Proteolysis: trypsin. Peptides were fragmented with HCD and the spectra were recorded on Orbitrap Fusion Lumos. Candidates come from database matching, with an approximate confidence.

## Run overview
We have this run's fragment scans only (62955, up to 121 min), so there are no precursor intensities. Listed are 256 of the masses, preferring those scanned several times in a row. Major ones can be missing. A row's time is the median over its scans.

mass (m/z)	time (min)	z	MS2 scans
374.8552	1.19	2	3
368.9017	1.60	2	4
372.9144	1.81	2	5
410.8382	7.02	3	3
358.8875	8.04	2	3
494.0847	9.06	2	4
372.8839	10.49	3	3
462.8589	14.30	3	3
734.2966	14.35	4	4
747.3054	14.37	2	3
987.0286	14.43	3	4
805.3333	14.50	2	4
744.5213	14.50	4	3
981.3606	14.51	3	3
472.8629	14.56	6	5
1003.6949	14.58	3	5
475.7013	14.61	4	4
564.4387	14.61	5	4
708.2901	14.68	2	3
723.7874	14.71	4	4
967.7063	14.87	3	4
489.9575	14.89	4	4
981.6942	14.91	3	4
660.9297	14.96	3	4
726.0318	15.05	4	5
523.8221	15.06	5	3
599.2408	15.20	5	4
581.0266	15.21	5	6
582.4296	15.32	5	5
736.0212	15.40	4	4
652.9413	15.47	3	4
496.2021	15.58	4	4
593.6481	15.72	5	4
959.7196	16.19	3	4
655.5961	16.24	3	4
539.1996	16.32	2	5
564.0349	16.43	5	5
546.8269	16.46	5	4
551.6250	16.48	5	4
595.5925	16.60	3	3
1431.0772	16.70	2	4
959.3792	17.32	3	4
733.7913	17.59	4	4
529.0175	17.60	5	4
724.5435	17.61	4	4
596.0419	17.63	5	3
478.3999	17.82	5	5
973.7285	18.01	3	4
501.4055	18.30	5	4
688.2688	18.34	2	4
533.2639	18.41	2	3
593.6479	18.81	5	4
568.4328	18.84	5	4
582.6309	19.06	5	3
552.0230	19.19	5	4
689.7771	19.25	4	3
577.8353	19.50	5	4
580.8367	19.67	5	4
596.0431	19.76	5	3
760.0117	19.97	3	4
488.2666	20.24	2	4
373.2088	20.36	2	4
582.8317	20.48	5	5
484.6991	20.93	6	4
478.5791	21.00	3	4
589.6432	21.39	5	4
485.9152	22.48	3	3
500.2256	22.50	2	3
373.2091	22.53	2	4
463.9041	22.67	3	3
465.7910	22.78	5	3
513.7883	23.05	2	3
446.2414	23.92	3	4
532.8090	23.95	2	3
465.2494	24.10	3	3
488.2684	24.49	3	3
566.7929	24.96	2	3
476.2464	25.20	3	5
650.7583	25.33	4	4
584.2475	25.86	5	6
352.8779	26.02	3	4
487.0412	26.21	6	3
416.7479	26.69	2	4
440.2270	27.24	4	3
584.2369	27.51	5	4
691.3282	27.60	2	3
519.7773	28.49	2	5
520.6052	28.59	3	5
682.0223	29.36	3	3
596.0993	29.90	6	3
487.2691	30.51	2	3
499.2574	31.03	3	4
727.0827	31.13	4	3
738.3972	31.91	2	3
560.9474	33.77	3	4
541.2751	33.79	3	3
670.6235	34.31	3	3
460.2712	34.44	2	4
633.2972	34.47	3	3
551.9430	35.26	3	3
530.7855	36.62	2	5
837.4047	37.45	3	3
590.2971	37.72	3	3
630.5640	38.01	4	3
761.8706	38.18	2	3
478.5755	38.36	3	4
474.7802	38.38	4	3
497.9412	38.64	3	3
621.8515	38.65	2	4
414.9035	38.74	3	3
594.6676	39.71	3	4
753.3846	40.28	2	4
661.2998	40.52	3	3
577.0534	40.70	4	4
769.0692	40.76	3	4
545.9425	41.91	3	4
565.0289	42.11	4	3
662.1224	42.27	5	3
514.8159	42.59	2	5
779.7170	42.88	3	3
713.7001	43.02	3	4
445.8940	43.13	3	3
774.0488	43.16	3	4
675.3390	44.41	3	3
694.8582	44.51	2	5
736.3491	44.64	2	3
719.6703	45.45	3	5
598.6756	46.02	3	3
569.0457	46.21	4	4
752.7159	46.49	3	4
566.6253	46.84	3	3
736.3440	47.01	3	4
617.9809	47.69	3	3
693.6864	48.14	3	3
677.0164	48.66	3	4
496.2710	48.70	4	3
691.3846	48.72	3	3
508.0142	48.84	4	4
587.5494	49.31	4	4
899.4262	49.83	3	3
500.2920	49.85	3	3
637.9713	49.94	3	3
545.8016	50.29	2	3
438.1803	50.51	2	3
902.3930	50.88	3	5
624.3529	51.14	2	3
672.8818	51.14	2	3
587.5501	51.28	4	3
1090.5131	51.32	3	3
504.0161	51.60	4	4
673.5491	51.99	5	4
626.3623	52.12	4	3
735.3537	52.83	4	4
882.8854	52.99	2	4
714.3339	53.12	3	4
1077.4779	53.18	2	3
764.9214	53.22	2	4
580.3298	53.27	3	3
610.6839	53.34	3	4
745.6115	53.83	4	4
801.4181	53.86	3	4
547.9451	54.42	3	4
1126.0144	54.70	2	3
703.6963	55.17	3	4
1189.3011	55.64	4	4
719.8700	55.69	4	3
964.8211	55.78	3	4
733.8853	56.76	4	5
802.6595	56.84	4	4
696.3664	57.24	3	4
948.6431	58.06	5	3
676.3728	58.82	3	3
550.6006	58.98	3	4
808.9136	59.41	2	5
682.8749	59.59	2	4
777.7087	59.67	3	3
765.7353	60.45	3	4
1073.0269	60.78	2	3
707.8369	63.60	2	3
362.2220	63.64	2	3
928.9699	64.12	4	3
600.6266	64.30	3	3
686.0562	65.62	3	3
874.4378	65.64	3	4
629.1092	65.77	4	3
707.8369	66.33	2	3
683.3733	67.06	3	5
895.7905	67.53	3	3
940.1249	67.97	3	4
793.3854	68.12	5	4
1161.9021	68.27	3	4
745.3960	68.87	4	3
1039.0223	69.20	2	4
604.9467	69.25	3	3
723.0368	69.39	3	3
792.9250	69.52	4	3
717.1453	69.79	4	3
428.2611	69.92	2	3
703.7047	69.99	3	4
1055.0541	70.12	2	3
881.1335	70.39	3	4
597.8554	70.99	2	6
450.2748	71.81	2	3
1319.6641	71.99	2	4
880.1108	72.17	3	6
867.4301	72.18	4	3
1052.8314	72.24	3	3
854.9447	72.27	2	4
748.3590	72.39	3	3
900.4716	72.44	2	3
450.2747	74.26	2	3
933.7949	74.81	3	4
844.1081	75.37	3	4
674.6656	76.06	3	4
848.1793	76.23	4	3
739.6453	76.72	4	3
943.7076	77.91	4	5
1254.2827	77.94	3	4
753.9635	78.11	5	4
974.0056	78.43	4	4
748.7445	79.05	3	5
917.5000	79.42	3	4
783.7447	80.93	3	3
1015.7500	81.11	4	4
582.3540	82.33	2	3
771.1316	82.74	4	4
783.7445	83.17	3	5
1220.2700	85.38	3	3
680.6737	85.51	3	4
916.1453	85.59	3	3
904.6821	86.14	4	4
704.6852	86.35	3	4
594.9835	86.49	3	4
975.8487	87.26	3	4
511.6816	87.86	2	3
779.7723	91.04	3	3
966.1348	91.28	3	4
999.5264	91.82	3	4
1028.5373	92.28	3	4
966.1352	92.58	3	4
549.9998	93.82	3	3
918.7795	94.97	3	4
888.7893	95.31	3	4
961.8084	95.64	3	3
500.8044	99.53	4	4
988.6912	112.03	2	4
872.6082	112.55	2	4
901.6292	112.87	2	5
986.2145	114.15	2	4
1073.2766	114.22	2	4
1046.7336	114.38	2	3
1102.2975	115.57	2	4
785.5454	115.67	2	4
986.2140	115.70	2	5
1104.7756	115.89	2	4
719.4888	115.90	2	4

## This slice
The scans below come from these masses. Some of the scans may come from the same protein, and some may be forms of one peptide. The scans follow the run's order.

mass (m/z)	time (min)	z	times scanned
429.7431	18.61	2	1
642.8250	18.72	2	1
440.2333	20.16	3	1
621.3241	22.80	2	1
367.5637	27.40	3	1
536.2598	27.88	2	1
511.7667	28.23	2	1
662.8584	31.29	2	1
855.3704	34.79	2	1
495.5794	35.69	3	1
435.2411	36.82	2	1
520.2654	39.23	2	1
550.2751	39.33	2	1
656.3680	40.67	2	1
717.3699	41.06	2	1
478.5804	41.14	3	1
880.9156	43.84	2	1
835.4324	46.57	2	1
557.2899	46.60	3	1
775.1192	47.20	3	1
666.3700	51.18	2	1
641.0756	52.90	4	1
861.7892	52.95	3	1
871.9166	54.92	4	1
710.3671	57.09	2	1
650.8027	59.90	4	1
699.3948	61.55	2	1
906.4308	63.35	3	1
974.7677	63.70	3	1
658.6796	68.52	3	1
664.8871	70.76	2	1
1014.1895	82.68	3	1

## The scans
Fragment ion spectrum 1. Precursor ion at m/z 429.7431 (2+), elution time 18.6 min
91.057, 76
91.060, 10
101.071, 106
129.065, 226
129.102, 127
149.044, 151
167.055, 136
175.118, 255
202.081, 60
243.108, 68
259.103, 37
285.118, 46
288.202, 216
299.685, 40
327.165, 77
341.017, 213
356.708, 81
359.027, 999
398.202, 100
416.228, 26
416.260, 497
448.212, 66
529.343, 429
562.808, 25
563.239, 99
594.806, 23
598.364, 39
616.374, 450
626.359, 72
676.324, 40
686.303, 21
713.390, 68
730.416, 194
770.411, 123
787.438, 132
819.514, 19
Ion assignments: 101.071: a2, 129.065: b2, 175.118: y1, 202.081: NS internal, 243.108: b3, 259.103: GNS internal, 288.202: y2, 299.685: y5-H2O++, 356.708: y6-H2O++, 416.260: y3, 529.343: y4, 598.364: y5-H2O, 616.374: y5, 713.390: y6-NH3, 730.416: y6, 770.411: y7-NH3, 787.438: y7
Interpretation: AGNSLQLR (confidence 99%)

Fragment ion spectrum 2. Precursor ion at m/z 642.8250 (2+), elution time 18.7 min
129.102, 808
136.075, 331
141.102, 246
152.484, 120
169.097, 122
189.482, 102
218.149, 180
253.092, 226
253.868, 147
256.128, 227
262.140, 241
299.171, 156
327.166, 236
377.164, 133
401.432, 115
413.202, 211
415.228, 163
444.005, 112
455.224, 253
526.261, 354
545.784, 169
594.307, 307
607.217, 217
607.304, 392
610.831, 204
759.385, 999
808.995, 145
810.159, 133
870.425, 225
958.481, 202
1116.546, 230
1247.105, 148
Ion assignments: 141.102: a2, 169.097: b2, 218.149: y2, 256.128: b3, 299.171: a4, 327.166: b4, 413.202: PSIN(+0.98) internal, 455.224: PSAAQ internal, 526.261: b6, 607.304: y12++, 759.385: y7, 870.425: y8-NH3, 958.481: y9, 1116.546: y11
Interpretation: APSAAQPSIN(+0.98)EKA (confidence 90%)

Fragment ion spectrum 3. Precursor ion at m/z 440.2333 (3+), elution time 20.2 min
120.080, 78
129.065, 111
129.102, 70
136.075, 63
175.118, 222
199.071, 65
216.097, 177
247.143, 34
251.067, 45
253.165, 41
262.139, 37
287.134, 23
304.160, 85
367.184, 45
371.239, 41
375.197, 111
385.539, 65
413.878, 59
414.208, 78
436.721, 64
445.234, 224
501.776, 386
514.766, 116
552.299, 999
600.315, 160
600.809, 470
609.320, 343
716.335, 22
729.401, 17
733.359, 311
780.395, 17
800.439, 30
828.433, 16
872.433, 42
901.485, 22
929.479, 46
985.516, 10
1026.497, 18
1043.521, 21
Ion assignments: 175.118: y1, 287.134: y2-NH3, 304.160: y2, 371.239: b3, 600.809: y11-NH3++, 609.320: y11++, 901.485: b8, 1043.521: y10-H2O
Interpretation: TRLWGSLSGGER (confidence 90%)

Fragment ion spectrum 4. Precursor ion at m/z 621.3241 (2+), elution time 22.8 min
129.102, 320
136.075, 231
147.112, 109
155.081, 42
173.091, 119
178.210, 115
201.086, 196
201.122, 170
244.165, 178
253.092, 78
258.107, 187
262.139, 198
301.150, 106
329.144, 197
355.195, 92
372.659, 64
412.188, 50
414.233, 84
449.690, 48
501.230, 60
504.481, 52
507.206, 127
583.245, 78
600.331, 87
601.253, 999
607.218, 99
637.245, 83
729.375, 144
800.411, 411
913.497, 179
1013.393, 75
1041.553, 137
Ion assignments: 129.102: y1-H2O, 147.112: y1, 173.091: a2, 201.086: b2, 244.165: y2, 258.107: b3, 301.150: a4, 329.144: b4, 355.195: y3-H2O, 600.331: y5, 729.375: y6, 800.411: y7, 913.497: y8, 1041.553: y10
Interpretation: AEGAIAEQVEPK (confidence 99%)

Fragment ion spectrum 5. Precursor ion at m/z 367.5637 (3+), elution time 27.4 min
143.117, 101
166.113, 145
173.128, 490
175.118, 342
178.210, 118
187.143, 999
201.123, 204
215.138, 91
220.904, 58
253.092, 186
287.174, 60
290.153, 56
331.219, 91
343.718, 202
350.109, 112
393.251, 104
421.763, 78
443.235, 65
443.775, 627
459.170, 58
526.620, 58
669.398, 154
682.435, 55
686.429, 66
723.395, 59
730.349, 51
Ion assignments: 166.113: y2++, 173.128: TV-CO internal, 175.118: y1, 187.143: a2, 201.123: TV internal, 215.138: b2, 287.174: y4++, 331.219: y2, 343.718: y5++, 393.251: y6++, 443.235: y3-NH3, 443.775: y7++, 669.398: y5-NH3, 686.429: y5
Interpretation: TITVLIERR (confidence 99%)

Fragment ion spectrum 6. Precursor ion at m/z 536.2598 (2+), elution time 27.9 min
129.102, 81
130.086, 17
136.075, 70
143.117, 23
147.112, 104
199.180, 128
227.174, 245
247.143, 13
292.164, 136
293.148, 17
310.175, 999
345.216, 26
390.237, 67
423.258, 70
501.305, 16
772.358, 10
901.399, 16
Ion assignments: 136.075: immonium Y, 143.117: a2, 772.358: y6, 901.399: y7
Interpretation: AVEDTAFYR (confidence 90%)

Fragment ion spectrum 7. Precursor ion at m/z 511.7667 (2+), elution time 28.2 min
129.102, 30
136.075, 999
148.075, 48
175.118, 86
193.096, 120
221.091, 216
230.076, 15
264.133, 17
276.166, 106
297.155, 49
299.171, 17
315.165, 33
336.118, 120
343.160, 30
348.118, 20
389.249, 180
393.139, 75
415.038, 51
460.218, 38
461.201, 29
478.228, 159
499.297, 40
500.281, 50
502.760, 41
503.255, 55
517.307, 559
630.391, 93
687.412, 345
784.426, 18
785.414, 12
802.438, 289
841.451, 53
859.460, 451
Ion assignments: 129.102: y1-H2O, 136.075: immonium Y, 193.096: a2, 221.091: b2, 230.076: GDG internal, 336.118: b3, 343.160: DGAV internal, 393.139: b4, 502.760: prec-H2O++, 503.255: prec-NH3++, 630.391: y6, 687.412: y7, 784.426: y8-H2O, 785.414: y8-NH3, 802.438: y8, 841.451: y9-H2O, 859.460: y9
Interpretation: YGDGAVNAKK (confidence 90%)

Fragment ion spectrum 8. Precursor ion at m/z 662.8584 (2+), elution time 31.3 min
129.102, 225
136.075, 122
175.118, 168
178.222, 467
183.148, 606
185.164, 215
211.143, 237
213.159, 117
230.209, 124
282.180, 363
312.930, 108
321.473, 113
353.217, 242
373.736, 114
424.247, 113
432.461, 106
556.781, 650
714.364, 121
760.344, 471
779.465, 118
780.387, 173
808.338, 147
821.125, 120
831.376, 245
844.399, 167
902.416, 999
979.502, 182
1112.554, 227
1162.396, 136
Ion assignments: 175.118: y1, 183.148: PI-CO internal, 185.164: a2, 211.143: PI internal, 213.159: b2, 282.180: PIA internal, 353.217: PIAA internal, 556.781: y10++, 760.344: y6, 831.376: y7, 902.416: y8, 1112.554: y10
Interpretation: IVPIAAPTEEER (confidence 90%)

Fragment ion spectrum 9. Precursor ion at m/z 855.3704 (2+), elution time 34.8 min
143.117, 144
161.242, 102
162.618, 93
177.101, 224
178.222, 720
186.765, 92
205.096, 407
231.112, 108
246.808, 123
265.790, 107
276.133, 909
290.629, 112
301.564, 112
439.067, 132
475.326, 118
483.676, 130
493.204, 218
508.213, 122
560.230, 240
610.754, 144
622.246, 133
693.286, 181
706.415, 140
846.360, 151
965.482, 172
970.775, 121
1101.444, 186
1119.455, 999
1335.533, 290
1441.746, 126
Ion assignments: 177.101: a2, 205.096: b2, 276.133: b3, 493.204: y4, 560.230: y10++, 610.754: y11++, 622.246: y5, 693.286: y6, 846.360: prec-H2O++, 1101.444: y10-H2O, 1119.455: y10, 1335.533: y12
Interpretation: GFAVDTPEQ(+0.98)AAEAC(+57.02)DK (confidence 90%)

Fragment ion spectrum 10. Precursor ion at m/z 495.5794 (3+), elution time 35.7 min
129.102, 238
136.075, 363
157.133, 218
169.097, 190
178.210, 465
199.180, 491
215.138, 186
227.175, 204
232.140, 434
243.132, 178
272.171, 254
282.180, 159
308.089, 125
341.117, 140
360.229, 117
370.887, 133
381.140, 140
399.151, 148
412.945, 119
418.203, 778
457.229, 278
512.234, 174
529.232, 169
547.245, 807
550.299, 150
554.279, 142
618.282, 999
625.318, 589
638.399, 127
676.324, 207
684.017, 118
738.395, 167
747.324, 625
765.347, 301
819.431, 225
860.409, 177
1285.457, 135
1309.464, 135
Ion assignments: 169.097: PA internal, 215.138: LE-CO internal, 243.132: LE internal, 282.180: PAL internal, 418.203: y4, 457.229: b4, 529.232: y5-H2O, 547.245: y5, 554.279: b5, 618.282: y6, 625.318: b6, 738.395: b7, 747.324: y7, 860.409: y8
Interpretation: LVEDPALEAEGDAR (confidence 98%)

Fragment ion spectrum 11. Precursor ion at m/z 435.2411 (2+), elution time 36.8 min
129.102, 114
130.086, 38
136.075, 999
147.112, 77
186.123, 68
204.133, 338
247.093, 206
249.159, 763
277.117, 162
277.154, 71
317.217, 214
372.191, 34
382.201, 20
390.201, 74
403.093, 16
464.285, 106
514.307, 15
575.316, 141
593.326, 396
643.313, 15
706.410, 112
Ion assignments: 129.102: y1-H2O, 130.086: y1-NH3, 136.075: immonium Y, 147.112: y1, 186.123: y2-H2O, 204.133: y2, 249.159: a2, 277.117: EF internal, 277.154: b2, 317.217: y3, 372.191: IEF-H2O internal, 390.201: IEF internal, 464.285: y4, 575.316: y5-H2O, 593.326: y5, 706.410: y6
Interpretation: YIEFIGK (confidence 99%)

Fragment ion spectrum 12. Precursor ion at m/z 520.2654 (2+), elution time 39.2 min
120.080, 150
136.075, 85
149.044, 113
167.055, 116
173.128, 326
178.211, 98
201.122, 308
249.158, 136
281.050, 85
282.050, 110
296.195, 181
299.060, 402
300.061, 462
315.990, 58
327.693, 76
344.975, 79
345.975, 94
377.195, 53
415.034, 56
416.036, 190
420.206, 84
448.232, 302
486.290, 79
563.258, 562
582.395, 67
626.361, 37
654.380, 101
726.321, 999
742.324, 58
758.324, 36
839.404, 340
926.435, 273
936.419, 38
Ion assignments: 136.075: immonium Y, 173.128: a2, 201.122: b2, 296.195: b3-H2O, 377.195: y3, 420.206: y7++, 448.232: y4, 563.258: y5, 726.321: y6, 839.404: y7, 926.435: y8
Interpretation: LSIYDAAMR (confidence 99%)

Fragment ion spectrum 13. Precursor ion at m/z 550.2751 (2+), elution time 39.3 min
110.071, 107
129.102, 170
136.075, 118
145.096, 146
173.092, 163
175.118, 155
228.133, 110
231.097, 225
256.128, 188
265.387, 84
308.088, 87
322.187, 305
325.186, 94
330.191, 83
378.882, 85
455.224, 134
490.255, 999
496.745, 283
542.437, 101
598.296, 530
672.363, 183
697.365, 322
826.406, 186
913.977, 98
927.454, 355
Ion assignments: 145.096: a2, 173.092: b2, 175.118: y1, 231.097: TE internal, 256.128: b3-H2O, 322.187: y2, 455.224: y7-H2O++, 598.296: y4, 697.365: y5, 826.406: y6, 927.454: y7
Interpretation: ATTEVFEFR (confidence 99%)

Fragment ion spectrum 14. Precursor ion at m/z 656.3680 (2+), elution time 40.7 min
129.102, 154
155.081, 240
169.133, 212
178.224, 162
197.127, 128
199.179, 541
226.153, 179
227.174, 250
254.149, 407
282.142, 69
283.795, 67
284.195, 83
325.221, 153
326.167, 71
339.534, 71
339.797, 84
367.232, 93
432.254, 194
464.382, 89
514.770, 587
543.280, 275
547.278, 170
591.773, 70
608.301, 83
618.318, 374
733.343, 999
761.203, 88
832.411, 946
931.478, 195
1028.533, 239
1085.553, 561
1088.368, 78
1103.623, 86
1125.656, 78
Ion assignments: 155.081: GP internal, 169.133: PV-CO internal, 197.127: PV internal, 199.179: a2, 227.174: b2, 254.149: GPV internal, 284.195: b3, 367.232: LGPV internal, 432.254: y4, 514.770: y10++, 543.280: y11++, 547.278: y5, 618.318: y6, 733.343: y7, 832.411: y8, 931.478: y9, 1028.533: y10, 1085.553: y11
Interpretation: ILGPVVDADGISR (confidence 99%)

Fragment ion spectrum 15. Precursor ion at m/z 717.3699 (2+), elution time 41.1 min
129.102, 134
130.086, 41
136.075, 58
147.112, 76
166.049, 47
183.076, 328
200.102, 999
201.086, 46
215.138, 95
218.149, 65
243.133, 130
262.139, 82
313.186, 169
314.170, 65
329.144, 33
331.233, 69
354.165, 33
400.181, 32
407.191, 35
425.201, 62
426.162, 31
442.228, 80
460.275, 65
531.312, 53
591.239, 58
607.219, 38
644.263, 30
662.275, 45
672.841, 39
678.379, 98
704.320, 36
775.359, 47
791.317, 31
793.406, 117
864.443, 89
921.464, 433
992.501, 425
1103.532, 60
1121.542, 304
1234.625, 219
Ion assignments: 129.102: y1-H2O, 130.086: y1-NH3, 147.112: y1, 183.076: b2-NH3, 200.102: b2, 201.086: EA internal, 215.138: IE-CO internal, 218.149: y2, 243.133: IE internal, 313.186: b3, 314.170: IEA internal, 329.144: EAGA internal, 331.233: y3, 425.201: b4-NH3, 442.228: b4, 460.275: y4, 531.312: y5, 672.841: y13-H2O++, 678.379: y6, 793.406: y7, 864.443: y8, 921.464: y9, 992.501: y10, 1103.532: y11-H2O, 1121.542: y11, 1234.625: y12
Interpretation: AQIEAGADFAEIAK (confidence 99%)

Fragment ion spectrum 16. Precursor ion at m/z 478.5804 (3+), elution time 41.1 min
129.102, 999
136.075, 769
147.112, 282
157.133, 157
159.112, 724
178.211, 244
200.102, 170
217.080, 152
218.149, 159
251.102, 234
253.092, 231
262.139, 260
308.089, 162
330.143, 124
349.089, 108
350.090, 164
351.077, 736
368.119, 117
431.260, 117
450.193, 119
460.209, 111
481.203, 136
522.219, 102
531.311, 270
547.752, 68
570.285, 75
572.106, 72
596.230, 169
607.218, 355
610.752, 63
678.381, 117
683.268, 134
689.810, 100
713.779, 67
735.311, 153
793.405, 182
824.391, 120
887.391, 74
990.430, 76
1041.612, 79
Same neutral mass as scan 15, in a different charge state and at about the same time. The peaks in common include scan 15's b2, y1, y2, y5, y6 and y7.
Ion assignments: 129.102: y1-H2O, 147.112: y1, 200.102: b2, 218.149: y2, 531.311: y5, 570.285: b6, 678.381: y6, 793.405: y7
Interpretation: AQIEAGADFAEIAK (confidence 90%)

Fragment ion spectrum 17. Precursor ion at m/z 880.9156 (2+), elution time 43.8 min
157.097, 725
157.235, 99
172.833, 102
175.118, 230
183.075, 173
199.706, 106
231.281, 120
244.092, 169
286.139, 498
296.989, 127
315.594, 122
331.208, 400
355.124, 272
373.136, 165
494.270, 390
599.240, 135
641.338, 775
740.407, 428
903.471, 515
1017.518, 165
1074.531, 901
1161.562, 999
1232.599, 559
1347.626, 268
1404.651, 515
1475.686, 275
Ion assignments: 157.097: GV internal, 175.118: y1, 331.208: y3, 494.270: y4, 641.338: y5, 740.407: y6, 903.471: y7, 1017.518: y8, 1074.531: y9, 1161.562: y10, 1232.599: y11, 1347.626: y12
Interpretation: VEANDASGNYVFYGVR (confidence 99%)

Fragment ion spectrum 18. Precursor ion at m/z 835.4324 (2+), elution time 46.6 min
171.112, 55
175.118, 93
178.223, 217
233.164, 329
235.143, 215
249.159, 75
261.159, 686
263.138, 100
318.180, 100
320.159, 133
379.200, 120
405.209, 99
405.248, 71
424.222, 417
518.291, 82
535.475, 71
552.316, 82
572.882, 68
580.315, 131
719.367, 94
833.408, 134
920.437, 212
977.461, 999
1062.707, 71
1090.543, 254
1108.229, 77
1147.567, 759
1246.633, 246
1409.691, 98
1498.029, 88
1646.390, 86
Ion assignments: 171.112: GI internal, 175.118: y1, 233.164: a2, 235.143: YV-CO internal, 261.159: b2, 263.138: YV internal, 320.159: YVG internal, 405.209: y3, 424.222: b3, 518.291: y4, 552.316: a5, 580.315: b5, 719.367: y6, 833.408: y7, 920.437: y8, 977.461: y9, 1090.543: y10, 1147.567: y11, 1246.633: y12, 1409.691: y13
Interpretation: FLYVGIGSNSNITER (confidence 99%)

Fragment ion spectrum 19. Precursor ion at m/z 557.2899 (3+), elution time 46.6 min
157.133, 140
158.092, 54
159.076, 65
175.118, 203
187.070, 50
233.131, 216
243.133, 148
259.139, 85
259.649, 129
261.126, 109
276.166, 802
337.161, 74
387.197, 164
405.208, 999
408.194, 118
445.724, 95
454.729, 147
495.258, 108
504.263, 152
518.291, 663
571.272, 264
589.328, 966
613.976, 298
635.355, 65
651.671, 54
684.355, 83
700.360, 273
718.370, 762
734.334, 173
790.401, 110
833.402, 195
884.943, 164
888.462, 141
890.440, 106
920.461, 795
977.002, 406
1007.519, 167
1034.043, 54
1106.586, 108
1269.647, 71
The same neutral mass as scan 18, in a different charge state and at about the same time. Recurring here: scan 18's y1, y3, y4 and y7.
Ion assignments: 158.092: y1-NH3, 175.118: y1, 259.649: y4++, 387.197: y3-H2O, 405.208: y3, 518.291: y4, 833.402: y7
Interpretation: FLYVGIGSNSNITER (confidence 80%); or FLYVGIGSNSNIETR (confidence 10%)
The peaks leave doubt about the order of one residue pair.

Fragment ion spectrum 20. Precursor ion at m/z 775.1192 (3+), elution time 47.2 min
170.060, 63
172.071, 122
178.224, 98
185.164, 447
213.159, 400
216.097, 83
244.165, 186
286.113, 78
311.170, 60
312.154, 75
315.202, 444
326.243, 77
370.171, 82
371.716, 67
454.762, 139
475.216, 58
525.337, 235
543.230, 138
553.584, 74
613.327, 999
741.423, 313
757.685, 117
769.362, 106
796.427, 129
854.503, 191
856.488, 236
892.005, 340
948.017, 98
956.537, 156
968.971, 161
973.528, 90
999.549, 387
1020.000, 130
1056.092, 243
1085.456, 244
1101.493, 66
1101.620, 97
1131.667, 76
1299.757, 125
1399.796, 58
Ion assignments: 185.164: a2, 213.159: b2, 216.097: SQ internal, 315.202: y3, 326.243: b3, 525.337: y5, 856.488: y16++, 892.005: y17++, 973.528: y9, 999.549: y19++, 1056.092: y20++, 1101.620: y10, 1299.757: y12
Interpretation: LVLSQAGQQVVVKDGYIPLPAK (confidence 90%)

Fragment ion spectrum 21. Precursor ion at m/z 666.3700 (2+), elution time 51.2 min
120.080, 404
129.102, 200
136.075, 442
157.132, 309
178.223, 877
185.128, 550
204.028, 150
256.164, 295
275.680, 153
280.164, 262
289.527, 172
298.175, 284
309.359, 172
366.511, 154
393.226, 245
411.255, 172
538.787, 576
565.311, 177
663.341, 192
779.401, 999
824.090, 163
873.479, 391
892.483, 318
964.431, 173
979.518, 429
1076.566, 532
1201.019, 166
Ion assignments: 120.080: immonium F, 157.132: a2, 185.128: b2, 256.164: b3, 280.164: PSI-H2O internal, 298.175: PSI internal, 393.226: y3, 411.255: PSIL internal, 538.787: y10++, 779.401: y7, 892.483: y8, 979.518: y9, 1076.566: y10
Interpretation: AIAPSILSADFAR (confidence 99%)

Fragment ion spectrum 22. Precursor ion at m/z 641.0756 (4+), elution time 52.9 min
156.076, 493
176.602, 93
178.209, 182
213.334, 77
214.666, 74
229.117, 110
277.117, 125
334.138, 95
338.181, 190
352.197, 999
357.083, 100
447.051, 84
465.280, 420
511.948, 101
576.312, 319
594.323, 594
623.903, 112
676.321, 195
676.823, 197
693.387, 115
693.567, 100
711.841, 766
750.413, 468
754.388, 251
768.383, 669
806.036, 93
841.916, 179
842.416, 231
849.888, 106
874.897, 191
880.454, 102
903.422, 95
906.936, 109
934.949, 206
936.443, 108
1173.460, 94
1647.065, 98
Ion assignments: 156.076: y1, 176.602: y3++, 229.117: VE internal, 277.117: FE internal, 334.138: FEG internal, 352.197: y3, 465.280: y4, 576.312: y5-H2O, 594.323: y5, 676.321: b11++, 676.823: b11++ iso1, 693.387: y6, 711.841: b12++, 750.413: y7, 768.383: b13++, 841.916: b14++, 842.416: b14++ iso1, 934.949: b16++
Interpretation: AIQC(+57.02)HNKQELEALFEGVELPVH (confidence 90%)

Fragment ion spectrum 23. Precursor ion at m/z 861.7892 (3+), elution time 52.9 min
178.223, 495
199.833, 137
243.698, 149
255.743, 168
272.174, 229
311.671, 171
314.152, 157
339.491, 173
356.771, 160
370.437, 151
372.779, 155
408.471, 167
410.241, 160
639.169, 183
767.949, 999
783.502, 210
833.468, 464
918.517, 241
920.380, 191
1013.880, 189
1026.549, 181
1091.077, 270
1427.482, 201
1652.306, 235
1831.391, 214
Ion assignments: 314.152: b3-H2O, 767.949: y15++, 783.502: y8, 833.468: y16++, 918.517: y18++, 1026.549: y20++, 1091.077: y21++
Interpretation: LSMAESEGLMPQDLINAKPVAAAVK (confidence 90%)

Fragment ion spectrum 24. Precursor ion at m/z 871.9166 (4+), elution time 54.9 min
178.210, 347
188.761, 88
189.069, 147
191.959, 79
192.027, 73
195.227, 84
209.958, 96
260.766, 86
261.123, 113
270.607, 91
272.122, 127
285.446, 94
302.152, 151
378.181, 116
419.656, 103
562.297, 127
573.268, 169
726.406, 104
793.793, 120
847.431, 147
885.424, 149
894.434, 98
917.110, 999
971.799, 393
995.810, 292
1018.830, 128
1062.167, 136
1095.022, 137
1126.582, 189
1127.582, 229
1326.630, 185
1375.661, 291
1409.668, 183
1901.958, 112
Ion assignments: 189.069: b2, 272.122: EAA internal, 302.152: b3, 378.181: y3, 562.297: y5, 573.268: b6, 847.431: y8, 917.110: y26+++, 1018.830: y29+++, 1326.630: y25++, 1409.668: y13
Interpretation: MGIEAAYPPFNNKDASGNVVGFDKDIGDALC(+57.02)AK (confidence 90%)

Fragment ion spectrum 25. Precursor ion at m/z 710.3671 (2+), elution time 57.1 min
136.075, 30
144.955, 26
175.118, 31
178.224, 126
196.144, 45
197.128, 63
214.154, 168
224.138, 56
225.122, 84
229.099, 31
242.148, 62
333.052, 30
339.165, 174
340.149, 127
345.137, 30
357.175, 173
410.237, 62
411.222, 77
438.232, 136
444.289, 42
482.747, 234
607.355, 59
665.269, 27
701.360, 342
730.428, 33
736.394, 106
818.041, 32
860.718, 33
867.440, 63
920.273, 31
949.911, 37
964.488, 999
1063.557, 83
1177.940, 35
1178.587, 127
Ion assignments: 136.075: immonium Y, 175.118: y1, 197.128: VP internal, 214.154: a2, 224.138: b2-H2O, 225.122: b2-NH3, 229.099: PM internal, 242.148: b2, 339.165: b3-H2O, 340.149: b3-NH3, 357.175: b3, 438.232: b4-H2O, 444.289: y4, 482.747: y8++, 607.355: y5, 701.360: prec-H2O++, 736.394: y6, 867.440: y7, 964.488: y8, 1063.557: y9, 1178.587: y10
Interpretation: QLDVPMEYVLGR (confidence 99%)

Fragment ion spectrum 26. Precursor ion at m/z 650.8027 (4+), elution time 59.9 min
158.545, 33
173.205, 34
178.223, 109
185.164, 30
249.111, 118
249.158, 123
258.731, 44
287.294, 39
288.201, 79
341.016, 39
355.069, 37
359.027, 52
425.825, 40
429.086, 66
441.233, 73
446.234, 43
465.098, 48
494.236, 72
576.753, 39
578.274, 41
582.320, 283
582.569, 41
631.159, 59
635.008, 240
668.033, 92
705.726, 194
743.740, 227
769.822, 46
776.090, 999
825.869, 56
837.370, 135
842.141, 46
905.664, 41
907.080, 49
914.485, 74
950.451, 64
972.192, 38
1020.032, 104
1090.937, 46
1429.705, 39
Ion assignments: 446.234: y4, 494.236: b5, 825.869: y14++, 837.370: b8, 950.451: b9
Interpretation: HGIDAVEDLIDSC(+57.02)HALMNYGVDR (confidence 60%)

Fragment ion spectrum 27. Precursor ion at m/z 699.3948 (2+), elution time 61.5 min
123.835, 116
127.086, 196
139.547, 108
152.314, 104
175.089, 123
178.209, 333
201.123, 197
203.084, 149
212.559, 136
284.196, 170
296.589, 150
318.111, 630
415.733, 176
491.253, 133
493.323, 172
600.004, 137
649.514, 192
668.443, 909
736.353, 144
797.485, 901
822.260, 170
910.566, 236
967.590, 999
Ion assignments: 175.089: a2, 203.084: b2, 284.196: LGI internal, 318.111: b3, 668.443: y6, 797.485: y7, 910.566: y8, 967.590: y9
Interpretation: AMDLGIQ(+0.98)PLAVIR (confidence 99%)

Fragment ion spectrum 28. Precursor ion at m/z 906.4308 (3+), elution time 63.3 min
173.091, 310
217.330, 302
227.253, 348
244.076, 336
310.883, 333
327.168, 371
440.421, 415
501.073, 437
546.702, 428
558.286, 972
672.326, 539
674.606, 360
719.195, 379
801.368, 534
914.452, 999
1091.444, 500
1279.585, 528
Ion assignments: 173.091: b2, 558.286: y5, 672.326: y6, 801.368: y7, 914.452: y8
Interpretation: TAVEQEM(+15.99)NKYFADFLLENPNEAK (confidence 60%)

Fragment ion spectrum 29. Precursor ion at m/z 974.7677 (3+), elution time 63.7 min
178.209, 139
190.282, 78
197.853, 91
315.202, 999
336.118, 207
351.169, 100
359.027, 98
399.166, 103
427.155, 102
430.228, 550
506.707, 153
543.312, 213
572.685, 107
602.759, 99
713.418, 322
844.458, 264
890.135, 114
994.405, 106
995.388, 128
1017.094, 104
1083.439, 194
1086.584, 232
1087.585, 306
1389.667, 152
Ion assignments: 315.202: y3, 336.118: YGD internal, 427.155: b5-NH3, 430.228: y4, 543.312: y5, 713.418: y7, 844.458: y8, 1086.584: y10, 1087.585: y10 iso1
Interpretation: QGSGNFGYNAATGEYGDM(+15.99)IEMGILDPAK (confidence 60%)

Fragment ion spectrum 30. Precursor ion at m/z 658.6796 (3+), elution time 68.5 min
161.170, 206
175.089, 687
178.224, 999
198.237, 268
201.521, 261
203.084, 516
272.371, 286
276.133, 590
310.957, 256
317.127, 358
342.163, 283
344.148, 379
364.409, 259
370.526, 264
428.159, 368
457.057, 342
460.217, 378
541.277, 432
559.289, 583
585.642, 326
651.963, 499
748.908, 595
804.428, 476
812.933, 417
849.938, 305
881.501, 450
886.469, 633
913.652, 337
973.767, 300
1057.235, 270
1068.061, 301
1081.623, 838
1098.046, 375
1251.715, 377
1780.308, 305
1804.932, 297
Ion assignments: 175.089: a2, 203.084: b2, 317.127: NMA internal, 748.908: y13++, 804.428: y14-NH3++, 812.933: y14++, 881.501: y7, 886.469: y15++, 1081.623: y9, 1251.715: y11
Interpretation: AMFQNMAVSLIEHELIK (confidence 90%)

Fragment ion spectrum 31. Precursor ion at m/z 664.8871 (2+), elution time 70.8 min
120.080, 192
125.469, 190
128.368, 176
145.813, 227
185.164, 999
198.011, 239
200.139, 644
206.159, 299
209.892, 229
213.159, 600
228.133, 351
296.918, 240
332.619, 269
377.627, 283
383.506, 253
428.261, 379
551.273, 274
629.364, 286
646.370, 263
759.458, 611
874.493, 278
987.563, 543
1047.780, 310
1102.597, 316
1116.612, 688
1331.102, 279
Ion assignments: 185.164: a2, 200.139: y2-H2O, 213.159: b2, 428.261: y8-NH3++, 646.370: y6, 759.458: y7, 987.563: y9, 1116.612: y10
Interpretation: VLEDLIDVLTAK (confidence 90%)

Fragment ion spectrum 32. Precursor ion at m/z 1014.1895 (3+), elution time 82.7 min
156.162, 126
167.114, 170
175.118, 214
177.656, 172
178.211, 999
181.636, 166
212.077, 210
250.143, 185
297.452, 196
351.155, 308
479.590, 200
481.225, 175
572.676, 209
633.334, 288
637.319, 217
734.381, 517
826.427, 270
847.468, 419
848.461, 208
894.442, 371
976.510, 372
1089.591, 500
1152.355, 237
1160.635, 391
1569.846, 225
Ion assignments: 175.118: y1, 633.334: y5, 734.381: y6, 826.427: b8, 847.468: y7, 894.442: y16++, 976.510: y8, 1089.591: y9, 1160.635: y10
Interpretation: LGVNVDDLLVSQPDTGEQALEITDMLVR (confidence 90%)

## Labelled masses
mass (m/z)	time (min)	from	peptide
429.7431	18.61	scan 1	AGNSLQLR
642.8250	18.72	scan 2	APSAAQPSIN(+0.98)EKA
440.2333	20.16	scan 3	TRLWGSLSGGER
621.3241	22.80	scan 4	AEGAIAEQVEPK
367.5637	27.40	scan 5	TITVLIERR
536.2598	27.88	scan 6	AVEDTAFYR
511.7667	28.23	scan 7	YGDGAVNAKK
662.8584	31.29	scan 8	IVPIAAPTEEER
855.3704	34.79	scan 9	GFAVDTPEQ(+0.98)AAEAC(+57.02)DK
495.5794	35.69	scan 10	LVEDPALEAEGDAR
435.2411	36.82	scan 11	YIEFIGK
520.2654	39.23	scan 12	LSIYDAAMR
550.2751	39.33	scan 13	ATTEVFEFR
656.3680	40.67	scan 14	ILGPVVDADGISR
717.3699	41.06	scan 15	AQIEAGADFAEIAK
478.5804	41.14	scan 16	AQIEAGADFAEIAK
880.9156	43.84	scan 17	VEANDASGNYVFYGVR
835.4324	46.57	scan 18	FLYVGIGSNSNITER
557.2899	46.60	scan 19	FLYVGIGSNSNITER (uncertain)
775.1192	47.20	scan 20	LVLSQAGQQVVVKDGYIPLPAK
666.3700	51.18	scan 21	AIAPSILSADFAR
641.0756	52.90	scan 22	AIQC(+57.02)HNKQELEALFEGVELPVH
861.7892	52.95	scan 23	LSMAESEGLMPQDLINAKPVAAAVK
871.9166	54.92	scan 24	MGIEAAYPPFNNKDASGNVVGFDKDIGDALC(+57.02)AK
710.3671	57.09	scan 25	QLDVPMEYVLGR
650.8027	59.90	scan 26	HGIDAVEDLIDSC(+57.02)HALMNYGVDR (uncertain)
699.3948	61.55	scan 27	AMDLGIQ(+0.98)PLAVIR
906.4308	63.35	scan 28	TAVEQEM(+15.99)NKYFADFLLENPNEAK (uncertain)
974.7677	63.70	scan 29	QGSGNFGYNAATGEYGDM(+15.99)IEMGILDPAK (uncertain)
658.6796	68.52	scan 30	AMFQNMAVSLIEHELIK
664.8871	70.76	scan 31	VLEDLIDVLTAK
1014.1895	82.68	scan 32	LGVNVDDLLVSQPDTGEQALEITDMLVR